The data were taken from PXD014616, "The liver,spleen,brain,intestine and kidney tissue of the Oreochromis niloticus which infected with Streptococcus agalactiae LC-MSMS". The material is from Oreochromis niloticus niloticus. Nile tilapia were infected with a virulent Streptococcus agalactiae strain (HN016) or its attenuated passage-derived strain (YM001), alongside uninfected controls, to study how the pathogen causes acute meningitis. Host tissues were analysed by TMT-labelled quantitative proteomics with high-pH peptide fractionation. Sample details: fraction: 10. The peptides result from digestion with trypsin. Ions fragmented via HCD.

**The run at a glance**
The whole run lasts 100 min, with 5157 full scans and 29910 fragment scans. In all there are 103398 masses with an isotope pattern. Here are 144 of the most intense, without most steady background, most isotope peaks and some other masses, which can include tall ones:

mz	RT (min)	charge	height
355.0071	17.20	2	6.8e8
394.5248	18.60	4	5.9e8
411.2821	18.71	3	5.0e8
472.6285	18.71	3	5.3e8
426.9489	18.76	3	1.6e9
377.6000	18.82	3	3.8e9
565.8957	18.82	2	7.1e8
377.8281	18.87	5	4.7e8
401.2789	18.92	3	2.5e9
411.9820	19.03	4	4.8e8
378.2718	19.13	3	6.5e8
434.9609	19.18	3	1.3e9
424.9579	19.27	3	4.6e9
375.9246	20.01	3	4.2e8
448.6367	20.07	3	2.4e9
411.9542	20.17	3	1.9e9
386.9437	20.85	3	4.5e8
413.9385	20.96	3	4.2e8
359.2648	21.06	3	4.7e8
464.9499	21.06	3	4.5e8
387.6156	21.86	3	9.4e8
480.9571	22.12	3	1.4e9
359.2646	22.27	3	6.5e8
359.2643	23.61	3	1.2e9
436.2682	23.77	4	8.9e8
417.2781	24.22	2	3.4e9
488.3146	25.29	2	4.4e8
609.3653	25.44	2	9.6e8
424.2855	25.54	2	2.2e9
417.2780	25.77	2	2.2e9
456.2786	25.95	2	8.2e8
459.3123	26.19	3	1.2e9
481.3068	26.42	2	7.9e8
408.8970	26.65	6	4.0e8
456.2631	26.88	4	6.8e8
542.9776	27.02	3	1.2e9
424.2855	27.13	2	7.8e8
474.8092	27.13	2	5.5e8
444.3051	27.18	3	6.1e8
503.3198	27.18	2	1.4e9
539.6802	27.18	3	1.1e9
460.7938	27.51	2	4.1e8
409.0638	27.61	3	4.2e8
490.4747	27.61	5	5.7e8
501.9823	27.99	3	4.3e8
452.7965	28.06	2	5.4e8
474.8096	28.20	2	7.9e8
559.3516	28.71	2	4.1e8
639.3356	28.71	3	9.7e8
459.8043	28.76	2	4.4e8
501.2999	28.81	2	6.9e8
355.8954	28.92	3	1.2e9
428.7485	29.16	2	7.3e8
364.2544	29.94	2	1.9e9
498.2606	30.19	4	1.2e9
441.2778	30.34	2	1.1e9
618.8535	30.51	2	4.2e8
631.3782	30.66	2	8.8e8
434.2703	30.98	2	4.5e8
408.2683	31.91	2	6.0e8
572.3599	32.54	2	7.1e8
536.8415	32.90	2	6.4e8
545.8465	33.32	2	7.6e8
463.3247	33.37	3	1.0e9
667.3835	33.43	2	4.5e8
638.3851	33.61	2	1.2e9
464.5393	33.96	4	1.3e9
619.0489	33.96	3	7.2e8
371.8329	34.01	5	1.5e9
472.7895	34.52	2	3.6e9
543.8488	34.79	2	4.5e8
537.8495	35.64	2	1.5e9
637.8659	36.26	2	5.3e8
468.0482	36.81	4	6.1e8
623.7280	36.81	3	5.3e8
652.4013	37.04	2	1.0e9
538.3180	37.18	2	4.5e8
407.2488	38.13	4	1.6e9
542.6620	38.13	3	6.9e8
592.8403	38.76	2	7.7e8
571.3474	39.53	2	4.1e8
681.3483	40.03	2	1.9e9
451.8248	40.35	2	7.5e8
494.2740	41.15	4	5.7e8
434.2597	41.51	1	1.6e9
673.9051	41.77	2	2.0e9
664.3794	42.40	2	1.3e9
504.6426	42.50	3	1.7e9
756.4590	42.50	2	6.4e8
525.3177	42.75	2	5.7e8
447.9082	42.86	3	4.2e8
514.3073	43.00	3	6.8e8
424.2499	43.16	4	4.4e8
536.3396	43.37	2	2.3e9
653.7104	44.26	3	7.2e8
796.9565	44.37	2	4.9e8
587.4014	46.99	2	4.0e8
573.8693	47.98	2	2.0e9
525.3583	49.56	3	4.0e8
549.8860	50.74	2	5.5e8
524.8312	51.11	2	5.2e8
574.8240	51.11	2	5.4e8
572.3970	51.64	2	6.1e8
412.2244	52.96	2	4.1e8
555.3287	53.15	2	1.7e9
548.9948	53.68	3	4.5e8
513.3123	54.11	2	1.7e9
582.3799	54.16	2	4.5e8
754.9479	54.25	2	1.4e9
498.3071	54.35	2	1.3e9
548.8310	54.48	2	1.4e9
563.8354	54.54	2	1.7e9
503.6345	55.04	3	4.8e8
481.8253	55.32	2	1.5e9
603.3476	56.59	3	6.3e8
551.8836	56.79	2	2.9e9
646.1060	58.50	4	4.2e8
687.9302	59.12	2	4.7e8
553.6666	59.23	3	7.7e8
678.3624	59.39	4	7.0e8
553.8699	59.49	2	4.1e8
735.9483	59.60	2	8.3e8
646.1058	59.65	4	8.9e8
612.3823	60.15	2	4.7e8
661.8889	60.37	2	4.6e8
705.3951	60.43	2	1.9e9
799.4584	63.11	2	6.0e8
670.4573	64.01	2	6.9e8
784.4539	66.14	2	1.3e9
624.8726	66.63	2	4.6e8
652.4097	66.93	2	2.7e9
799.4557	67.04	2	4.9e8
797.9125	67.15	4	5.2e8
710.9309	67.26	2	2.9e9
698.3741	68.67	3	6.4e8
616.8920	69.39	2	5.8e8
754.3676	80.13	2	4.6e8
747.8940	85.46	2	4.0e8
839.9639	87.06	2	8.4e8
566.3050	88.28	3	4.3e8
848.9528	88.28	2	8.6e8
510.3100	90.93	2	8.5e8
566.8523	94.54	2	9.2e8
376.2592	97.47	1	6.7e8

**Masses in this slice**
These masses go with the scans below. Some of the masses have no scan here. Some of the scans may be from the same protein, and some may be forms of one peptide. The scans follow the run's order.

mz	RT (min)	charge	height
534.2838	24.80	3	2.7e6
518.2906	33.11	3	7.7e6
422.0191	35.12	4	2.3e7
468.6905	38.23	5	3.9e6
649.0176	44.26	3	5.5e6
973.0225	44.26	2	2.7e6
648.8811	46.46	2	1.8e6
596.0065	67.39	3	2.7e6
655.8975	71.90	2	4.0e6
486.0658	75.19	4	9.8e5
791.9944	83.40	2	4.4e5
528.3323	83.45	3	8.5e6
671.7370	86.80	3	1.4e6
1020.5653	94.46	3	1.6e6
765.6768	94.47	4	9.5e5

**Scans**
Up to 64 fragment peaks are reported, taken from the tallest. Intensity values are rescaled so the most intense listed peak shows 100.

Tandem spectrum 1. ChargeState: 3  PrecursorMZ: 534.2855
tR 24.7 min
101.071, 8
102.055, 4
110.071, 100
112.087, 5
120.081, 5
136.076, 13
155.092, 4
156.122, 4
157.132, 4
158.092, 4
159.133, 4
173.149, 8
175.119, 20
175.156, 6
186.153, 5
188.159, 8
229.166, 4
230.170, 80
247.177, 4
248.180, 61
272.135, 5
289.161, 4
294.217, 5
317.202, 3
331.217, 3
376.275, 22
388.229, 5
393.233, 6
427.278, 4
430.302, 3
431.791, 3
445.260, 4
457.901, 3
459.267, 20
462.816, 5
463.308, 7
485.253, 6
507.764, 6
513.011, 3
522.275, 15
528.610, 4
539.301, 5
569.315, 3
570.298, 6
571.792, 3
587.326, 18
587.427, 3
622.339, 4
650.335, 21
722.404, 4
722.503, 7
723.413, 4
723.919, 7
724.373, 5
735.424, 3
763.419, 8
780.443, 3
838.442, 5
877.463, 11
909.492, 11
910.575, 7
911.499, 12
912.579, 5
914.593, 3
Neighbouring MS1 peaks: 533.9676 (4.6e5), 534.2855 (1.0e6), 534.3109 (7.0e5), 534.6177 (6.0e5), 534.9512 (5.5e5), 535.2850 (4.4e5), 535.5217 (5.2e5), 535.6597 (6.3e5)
Assigned peaks: imm Q (101.071); imm E (102.055); imm H (110.071); imm R-NH3 (112.087); imm Y (136.076); y1-NH3 (158.092); y1 (175.119); intact tag (230.170); y2-NH3 (272.135); y2 (289.161); y3 (388.229); b1 (393.233); y4 (459.267); b6^2 (507.764); b2 (522.275); precursor-NH3^3 (528.610); y5-NH3 (570.298); b7^2 (571.792); y5 (587.326); a3 (622.339); b3 (650.335); a4 (735.424); b4 (763.419); b5 (877.463)
Likeliest peptide: (tmt)-YEQLNHQAVNR, firm
Source protein: Utrophin (utrn, A0A669DXU1)

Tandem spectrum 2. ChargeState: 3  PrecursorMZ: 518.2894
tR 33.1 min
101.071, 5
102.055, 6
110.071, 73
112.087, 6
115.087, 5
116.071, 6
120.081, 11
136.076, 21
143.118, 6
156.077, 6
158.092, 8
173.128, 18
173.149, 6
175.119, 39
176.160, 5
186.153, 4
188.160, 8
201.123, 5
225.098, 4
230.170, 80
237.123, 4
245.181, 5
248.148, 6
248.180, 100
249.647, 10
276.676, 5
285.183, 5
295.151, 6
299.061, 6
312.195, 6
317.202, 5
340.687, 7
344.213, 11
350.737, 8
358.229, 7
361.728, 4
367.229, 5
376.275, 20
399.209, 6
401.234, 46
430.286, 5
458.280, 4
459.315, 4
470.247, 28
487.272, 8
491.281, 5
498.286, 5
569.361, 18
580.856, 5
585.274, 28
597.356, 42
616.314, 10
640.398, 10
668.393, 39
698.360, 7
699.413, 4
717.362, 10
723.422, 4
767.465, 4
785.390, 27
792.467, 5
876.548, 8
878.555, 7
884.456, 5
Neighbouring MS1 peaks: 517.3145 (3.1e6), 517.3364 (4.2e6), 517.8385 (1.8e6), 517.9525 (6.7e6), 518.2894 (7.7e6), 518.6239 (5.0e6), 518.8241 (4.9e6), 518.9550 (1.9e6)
Assigned peaks: imm H (110.071); imm R-NH3 (112.087); y1-NH3 (158.092); int SI-CO (173.128); y1 (175.119); int SI (201.123); int SH (225.098); intact tag (230.170); y2-NH3 (295.151); b1 (344.213); y3 (399.209); b2 (401.234); y4 (470.247); b3 (498.286); a4 (569.361); y5 (585.274); b4 (597.356); a5 (640.398); b5 (668.393); y6 (698.360); b6 (767.465); y7 (785.390); y8 (884.456)
Likeliest peptide: (tmt)-NGPVAVSIDASHR selected as M+1, firm
Source protein: Zgc:110239 (LOC100705280, A0A669AV73)

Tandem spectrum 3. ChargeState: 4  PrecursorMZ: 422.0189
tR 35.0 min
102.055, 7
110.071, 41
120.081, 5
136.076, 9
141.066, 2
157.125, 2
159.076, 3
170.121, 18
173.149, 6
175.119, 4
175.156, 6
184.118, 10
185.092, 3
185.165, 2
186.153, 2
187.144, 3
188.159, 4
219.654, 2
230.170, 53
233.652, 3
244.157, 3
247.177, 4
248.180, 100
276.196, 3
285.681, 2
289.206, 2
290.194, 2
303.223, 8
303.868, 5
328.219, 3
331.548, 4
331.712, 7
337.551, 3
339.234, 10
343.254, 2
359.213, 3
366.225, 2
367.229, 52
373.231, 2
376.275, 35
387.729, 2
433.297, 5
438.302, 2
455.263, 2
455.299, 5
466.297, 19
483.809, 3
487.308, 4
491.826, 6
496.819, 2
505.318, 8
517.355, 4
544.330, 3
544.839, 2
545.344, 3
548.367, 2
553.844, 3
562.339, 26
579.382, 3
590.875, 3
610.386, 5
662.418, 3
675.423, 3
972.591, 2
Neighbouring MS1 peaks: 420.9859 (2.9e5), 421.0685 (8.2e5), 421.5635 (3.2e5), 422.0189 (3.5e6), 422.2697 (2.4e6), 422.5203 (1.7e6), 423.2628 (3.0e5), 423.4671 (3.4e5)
Assigned peaks: nothing assigned
Likeliest peptide: none found

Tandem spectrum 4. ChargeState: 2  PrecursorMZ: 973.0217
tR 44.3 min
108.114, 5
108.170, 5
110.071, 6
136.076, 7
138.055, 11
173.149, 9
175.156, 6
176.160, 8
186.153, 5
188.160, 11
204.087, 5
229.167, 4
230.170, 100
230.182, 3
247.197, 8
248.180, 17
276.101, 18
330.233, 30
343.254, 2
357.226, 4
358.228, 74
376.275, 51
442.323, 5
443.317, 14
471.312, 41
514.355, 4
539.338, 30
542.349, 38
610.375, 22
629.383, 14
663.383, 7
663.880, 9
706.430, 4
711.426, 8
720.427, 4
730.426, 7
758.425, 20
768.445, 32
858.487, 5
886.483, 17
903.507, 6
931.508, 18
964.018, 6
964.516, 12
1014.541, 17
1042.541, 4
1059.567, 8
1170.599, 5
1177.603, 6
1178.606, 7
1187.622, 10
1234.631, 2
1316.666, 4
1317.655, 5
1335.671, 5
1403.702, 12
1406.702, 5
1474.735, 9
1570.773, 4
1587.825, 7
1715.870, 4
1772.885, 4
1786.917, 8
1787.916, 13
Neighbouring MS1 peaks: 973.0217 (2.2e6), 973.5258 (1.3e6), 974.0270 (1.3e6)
Assigned peaks: imm Y (136.076); intact tag (230.170); a1 (330.233); b1 (358.228); y1 (376.275); a2 (443.317); b2 (471.312); a3 (514.355); y2 (539.338); b3 (542.349); y3 (610.375); b4 (629.383); y4 (711.426); a5 (730.426); b5 (758.425); y5 (768.445); a6 (858.487); b6 (886.483); y6 (931.508); precursor-H2O^2 (964.018); precursor-NH3^2 (964.516); b7 (1014.541); y7-NH3 (1042.541); y7 (1059.567); y8-NH3 (1170.599); b8 (1177.603); b8 13C (1178.606); y8 (1187.622); b9 (1234.631); y9 (1316.666); b10-H2O (1317.655); b10 (1335.671); y10 (1403.702); b11 (1406.702); y11 (1474.735); y12 (1587.825)
Likeliest peptide: (tmt)-QLASEQQYGTAYK(tmt), firm
Source protein: Zgc:110239 (LOC100705280, A0A669AV73)

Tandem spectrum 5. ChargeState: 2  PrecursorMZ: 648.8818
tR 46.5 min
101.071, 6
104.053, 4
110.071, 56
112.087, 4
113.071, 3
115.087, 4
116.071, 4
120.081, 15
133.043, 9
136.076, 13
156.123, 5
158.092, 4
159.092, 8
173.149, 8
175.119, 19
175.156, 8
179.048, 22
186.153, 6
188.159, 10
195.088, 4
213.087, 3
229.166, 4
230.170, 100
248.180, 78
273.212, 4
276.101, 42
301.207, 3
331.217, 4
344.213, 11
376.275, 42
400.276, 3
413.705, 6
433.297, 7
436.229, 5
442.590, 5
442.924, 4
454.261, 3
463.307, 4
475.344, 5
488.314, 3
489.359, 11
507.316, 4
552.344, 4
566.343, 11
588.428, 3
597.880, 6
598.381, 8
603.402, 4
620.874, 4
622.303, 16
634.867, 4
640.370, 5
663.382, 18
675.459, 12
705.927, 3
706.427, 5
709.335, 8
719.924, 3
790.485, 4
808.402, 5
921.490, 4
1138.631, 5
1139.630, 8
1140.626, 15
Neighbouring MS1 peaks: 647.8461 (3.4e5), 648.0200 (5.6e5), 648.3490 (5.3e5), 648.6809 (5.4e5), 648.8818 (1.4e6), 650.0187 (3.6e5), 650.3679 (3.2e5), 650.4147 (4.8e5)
Assigned peaks: imm Y (136.076); intact tag (230.170); b1 (344.213); y1 (376.275); y2 (489.359); y3 (588.428); b3 (622.303); precursor-NH3^2 (640.370); y4 (675.459); b4 (709.335); y5 (790.485); b5 (808.402); b6 (921.490)
Likeliest peptide: (tmt)-NYDSVLK(tmt), firm
Source protein: CD209 antigen (LOC100706287, I3J666)

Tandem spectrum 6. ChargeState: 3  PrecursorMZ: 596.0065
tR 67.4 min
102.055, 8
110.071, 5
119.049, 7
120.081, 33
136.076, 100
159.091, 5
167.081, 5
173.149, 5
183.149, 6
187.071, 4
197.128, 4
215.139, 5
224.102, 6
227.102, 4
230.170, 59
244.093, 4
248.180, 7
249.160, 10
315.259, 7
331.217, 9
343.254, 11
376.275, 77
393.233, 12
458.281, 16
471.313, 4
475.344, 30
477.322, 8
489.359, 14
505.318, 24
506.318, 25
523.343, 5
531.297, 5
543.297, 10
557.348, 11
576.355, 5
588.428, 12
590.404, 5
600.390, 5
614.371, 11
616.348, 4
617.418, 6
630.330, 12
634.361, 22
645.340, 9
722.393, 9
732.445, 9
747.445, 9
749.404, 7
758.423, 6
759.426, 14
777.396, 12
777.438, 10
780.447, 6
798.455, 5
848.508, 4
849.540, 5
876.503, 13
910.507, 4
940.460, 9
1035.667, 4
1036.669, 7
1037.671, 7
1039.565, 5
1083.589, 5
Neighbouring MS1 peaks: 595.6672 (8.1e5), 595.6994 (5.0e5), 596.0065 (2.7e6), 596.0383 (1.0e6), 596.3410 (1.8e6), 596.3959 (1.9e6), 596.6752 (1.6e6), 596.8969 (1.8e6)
Assigned peaks: imm E (102.055); imm Y (136.076); intact tag (230.170); y1 (376.275); b1 (393.233); y2 (505.318); b2 (506.318); y3-H2O (616.348); y3 (634.361); y4 (747.445); b5-H2O (759.426); b5 (777.438); a6 (848.508); b6 (876.503); y5 (910.507); b7 (1039.565)
Likeliest peptide: (tmt)-YLPSSVYLEEK(tmt), firm
Source protein: Coronin (CORO7, I3JCE2)
Apparently also in the isolation window: (tmt)-TPDSFYIDQIK(tmt), 3+, precursor 595.66. Ions: y2 (489.359); b3 (543.297); y3 (617.418); b4 (630.330); y4 (732.445); b5 (777.396); b6 (940.460)

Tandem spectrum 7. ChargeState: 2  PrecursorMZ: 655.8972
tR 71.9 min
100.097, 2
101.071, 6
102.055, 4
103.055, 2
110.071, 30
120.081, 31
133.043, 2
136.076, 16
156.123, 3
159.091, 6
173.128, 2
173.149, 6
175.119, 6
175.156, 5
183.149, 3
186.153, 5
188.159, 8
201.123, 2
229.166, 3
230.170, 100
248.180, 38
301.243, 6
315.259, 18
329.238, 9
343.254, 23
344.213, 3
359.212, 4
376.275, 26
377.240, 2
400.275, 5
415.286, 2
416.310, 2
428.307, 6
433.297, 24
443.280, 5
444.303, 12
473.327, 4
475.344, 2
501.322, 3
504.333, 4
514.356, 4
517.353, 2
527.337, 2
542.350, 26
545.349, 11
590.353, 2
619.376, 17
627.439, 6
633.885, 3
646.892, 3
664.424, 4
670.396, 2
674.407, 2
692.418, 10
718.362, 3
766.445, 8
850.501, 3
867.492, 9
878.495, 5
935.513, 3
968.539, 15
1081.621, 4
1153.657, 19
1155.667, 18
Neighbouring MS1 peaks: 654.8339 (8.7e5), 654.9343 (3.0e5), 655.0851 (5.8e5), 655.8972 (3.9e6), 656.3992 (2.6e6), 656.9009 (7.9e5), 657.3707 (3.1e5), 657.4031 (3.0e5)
Assigned peaks: imm F (120.081); imm W (159.091); intact tag (230.170); y1 (376.275); y2-H2O (415.286); a2 (416.310); y2 (433.297); b2 (444.303); a3 (517.353); b3-H2O (527.337); b3 (545.349); y3 (619.376); precursor-H2O^2 (646.892); a4 (664.424); b4-H2O (674.407); b4 (692.418); y4 (766.445); a5 (850.501); y5 (867.492); b5 (878.495); b6 (935.513)
Likeliest peptide: (tmt)-TLTFWGK(tmt), tentative; or (tmt)-LTTFWGK(tmt), tentative
Source protein: CD209 antigen (LOC100706287, I3J666), if the peptide is right

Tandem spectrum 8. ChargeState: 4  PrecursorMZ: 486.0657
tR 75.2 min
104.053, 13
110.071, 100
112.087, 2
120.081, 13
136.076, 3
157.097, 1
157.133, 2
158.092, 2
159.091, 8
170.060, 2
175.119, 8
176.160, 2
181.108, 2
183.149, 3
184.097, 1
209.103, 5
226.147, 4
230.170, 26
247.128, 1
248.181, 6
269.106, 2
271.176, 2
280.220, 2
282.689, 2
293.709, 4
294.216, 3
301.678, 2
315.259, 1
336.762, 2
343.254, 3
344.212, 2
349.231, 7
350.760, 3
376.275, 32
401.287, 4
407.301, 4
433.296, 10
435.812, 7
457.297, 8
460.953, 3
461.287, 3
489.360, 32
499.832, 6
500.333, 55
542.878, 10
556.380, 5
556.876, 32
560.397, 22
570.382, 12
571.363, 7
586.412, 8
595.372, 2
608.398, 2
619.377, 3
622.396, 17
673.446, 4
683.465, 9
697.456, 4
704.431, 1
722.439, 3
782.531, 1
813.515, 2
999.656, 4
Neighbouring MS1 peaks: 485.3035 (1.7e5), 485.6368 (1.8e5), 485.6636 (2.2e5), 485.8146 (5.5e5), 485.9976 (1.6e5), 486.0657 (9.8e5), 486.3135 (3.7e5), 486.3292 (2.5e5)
Assigned peaks: imm M (104.053); imm H (110.071); int HA-CO (181.108); int HA (209.103); intact tag (230.170); int MH (269.106); b1^2 (294.216); y4^2 (349.231); b2^2 (350.760); y1 (376.275); b3^2 (407.301); b4^2 (435.812); b8^3 (460.953); b8^3 13C (461.287); y2 (489.360); b5^2 (500.333); b6^2 (556.876); y3 (560.397); b7^2 (622.396); y4 (697.456); b5 (999.656)
Likeliest peptide: (tmt)-K(tmt)IIGEIMHALK(tmt) selected as M+1, firm
Source protein: PDZ and LIM domain protein 7 (PDLIM7, A0A669DB89)

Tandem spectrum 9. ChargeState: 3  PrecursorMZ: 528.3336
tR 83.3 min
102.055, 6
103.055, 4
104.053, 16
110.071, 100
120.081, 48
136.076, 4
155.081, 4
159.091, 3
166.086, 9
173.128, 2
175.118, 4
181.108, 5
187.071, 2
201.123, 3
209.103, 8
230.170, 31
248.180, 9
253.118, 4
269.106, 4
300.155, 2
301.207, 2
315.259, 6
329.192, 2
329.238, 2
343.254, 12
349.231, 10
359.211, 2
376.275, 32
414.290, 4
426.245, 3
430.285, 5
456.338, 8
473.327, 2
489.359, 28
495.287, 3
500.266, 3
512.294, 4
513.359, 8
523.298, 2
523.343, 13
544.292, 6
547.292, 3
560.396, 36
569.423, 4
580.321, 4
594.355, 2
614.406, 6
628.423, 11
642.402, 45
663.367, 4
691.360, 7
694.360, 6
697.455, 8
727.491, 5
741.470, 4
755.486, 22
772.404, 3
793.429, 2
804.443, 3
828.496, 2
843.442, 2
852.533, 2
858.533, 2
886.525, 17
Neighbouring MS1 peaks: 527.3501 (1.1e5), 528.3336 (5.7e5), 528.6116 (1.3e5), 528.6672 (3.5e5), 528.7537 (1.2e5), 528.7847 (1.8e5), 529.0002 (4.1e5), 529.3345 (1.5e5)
Assigned peaks: imm E (102.055); imm M (104.053); imm H (110.071); int HA-CO (181.108); int GE (187.071); int HA (209.103); intact tag (230.170); int MH (269.106); int IGE (300.155); a1 (315.259); b1 (343.254); y4^2 (349.231); y1 (376.275); b2 (456.338); y2 (489.359); b7^2 (512.294); b3 (513.359); y3 (560.396); a4 (614.406); b4 (642.402); y4 (697.455); a5 (727.491); b5 (755.486); y5 (828.496); a6 (858.533); b6 (886.525)
Likeliest peptide: (tmt)-IIGEIMHALK(tmt), good
Source protein: PDZ and LIM domain protein 7 (PDLIM7, A0A669DB89)

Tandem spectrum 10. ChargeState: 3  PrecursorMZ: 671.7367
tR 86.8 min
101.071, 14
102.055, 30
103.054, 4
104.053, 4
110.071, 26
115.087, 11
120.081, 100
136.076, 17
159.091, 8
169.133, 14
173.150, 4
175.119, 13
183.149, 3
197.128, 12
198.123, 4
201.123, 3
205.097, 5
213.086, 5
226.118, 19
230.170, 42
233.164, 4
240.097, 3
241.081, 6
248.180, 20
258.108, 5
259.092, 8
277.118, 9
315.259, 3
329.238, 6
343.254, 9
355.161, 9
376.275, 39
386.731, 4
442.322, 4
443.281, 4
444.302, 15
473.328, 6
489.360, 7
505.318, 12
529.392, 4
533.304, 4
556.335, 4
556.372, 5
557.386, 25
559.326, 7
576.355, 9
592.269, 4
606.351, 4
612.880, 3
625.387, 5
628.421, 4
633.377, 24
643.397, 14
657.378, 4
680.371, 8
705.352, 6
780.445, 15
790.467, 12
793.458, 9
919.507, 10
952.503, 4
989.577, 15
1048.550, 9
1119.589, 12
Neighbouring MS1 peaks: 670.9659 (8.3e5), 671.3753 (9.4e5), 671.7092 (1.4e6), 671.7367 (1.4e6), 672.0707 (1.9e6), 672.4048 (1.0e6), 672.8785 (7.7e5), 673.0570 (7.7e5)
Assigned peaks: imm Q (101.071); imm E (102.055); imm F (120.081); y1 (175.119); intact tag (230.170); a1 (315.259); b1 (343.254); int PQE (355.161); b2 (444.302); a3 (529.392); y5 (533.304); b3 (557.386); y6 (680.371); y7 (793.458); y9 (989.577)
Likeliest peptide: (tmt)-LTIIPQEPVLFSGTLR, good
Source protein: Canalicular multispecific organic anion transporter 2 (abcc3, A0A669C705)

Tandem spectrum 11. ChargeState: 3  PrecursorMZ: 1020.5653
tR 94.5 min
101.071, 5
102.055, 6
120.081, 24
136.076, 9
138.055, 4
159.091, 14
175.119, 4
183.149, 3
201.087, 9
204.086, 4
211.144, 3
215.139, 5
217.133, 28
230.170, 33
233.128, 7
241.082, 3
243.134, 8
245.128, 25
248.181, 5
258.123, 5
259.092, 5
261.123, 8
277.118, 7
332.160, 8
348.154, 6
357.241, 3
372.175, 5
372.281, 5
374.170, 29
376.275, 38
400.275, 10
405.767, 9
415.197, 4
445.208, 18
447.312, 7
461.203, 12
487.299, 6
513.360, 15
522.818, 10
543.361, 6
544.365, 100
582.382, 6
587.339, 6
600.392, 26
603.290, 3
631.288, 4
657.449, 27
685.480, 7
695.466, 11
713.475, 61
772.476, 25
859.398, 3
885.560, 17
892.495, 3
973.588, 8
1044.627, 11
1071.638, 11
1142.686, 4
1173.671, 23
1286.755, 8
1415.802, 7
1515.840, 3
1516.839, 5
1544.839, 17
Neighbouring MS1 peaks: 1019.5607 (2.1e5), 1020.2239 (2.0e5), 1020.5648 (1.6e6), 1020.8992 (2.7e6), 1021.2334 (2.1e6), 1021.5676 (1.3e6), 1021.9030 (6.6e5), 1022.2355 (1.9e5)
Assigned peaks: imm E (102.055); imm F (120.081); imm Y (136.076); imm W (159.091); int LP-CO (183.149); int AE (201.087); int LP (211.144); int EI-CO (215.139); int PF-CO (217.133); intact tag (230.170); int PY-CO (233.128); int EE-H2O (241.082); int EI (243.134); int PF (245.128); int AW (258.123); int EE (259.092); int PY (261.123); int FE (277.118); int PYA (332.160); int FEA (348.154); int EIE (372.175); a2 (372.281); int EPF (374.170); y1 (376.275); b2 (400.275); int WLD (415.197); int PFEA (445.208); y2 (447.312); int PYAE (461.203); b3 (513.360); y3 (544.365); b4-H2O (582.382); b4 (600.392); int PFEAW (631.288); y4 (657.449); a5 (685.480); b5-H2O (695.466); b5 (713.475); y5 (772.476); y6 (885.560); b7 (973.588); b8 (1044.627); y7 (1071.638); y8 (1142.686); b9 (1173.671); b10 (1286.755); b11 (1415.802); y11 (1515.840); a12 (1516.839); b12 (1544.839)
Likeliest peptide: (tmt)-GIISLPYAEIEEPFEAWLDLPAK(tmt), firm
Source protein: Zgc:110239 (LOC100705280, A0A669AV73)

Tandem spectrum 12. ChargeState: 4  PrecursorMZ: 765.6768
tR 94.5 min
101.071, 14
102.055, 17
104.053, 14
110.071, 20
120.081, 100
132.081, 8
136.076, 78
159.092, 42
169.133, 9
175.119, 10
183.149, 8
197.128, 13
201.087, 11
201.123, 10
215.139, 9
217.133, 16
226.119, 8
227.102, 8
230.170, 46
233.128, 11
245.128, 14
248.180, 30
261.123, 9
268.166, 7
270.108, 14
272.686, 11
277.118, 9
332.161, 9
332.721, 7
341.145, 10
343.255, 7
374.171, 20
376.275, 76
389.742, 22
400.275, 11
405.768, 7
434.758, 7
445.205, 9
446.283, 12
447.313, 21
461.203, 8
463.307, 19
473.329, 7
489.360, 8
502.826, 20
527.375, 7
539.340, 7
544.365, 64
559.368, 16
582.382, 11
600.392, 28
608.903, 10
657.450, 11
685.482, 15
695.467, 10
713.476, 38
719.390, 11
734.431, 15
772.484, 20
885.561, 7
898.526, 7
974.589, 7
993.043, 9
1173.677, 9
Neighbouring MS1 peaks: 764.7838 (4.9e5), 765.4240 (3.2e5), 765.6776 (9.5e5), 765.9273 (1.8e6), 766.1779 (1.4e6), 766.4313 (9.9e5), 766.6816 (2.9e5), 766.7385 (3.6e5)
The same neutral mass as scan 11, in a different charge state and at about the same time. Recurring here: that scan's b5, b9, y1, y2, y3, y4, y5 and y6.
Assigned peaks: imm E (102.055); imm F (120.081); imm Y (136.076); imm W (159.092); int AE (201.087); int IS (201.123); int PF-CO (217.133); int EP (227.102); intact tag (230.170); int PY-CO (233.128); int PF (245.128); int PY (261.123); y3^2 (272.686); int FE (277.118); int PYA (332.161); int EPF (374.171); y1 (376.275); b2 (400.275); y2 (447.313); int PYAE (461.203); y3 (544.365); b4-H2O (582.382); b4 (600.392); y4 (657.450); a5 (685.482); b5-H2O (695.467); b5 (713.476); y5 (772.484); y6 (885.561); b9 (1173.677)
Likeliest peptide: (tmt)-GIISLPYAEIEEPFEAWLDLPAK(tmt), good
Source protein: Zgc:110239 (LOC100705280, A0A669AV73)

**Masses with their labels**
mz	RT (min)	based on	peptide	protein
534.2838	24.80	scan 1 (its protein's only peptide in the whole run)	(tmt)-YEQLNHQAVNR	utrn (rests on one peptide)
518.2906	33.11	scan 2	(tmt)-NGPVAVSIDASHR selected as M+1	Zgc:110239 (A0A669AV73)
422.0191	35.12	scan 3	no label	-
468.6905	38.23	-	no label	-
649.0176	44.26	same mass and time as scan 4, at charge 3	(tmt)-QLASEQQYGTAYK(tmt)	Zgc:110239 (A0A669AV73)
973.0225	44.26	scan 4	(tmt)-QLASEQQYGTAYK(tmt)	Zgc:110239 (A0A669AV73)
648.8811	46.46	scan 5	(tmt)-NYDSVLK(tmt)	CD209 antigen (I3J666)
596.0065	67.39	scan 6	(tmt)-YLPSSVYLEEK(tmt)	CORO7
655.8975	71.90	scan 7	(tmt)-TLTFWGK(tmt) (uncertain)	CD209 antigen (I3J666), if the peptide is right
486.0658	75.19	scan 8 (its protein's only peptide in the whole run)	(tmt)-K(tmt)IIGEIMHALK(tmt) selected as M+1	PDLIM7 (rests on one peptide)
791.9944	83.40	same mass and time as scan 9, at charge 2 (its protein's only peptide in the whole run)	(tmt)-IIGEIMHALK(tmt)	PDLIM7 (rests on one peptide)
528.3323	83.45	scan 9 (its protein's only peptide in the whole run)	(tmt)-IIGEIMHALK(tmt)	PDLIM7 (rests on one peptide)
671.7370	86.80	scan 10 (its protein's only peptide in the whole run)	(tmt)-LTIIPQEPVLFSGTLR	abcc3 (rests on one peptide)
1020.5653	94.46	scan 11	(tmt)-GIISLPYAEIEEPFEAWLDLPAK(tmt)	Zgc:110239 (A0A669AV73)
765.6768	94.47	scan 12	(tmt)-GIISLPYAEIEEPFEAWLDLPAK(tmt)	Zgc:110239 (A0A669AV73)

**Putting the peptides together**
- Scans 2, 4, 11 and 12: 3 peptides of Zgc:110239 (LOC100705280, A0A669AV73). These scans cover residues 36-58, 73-85 and 462-474 of its 551 residues.
- Scans 8 and 9: 2 peptides of PDZ and LIM domain protein 7 (PDLIM7, A0A669DB89). These scans cover residues 325-335 of its 456 residues.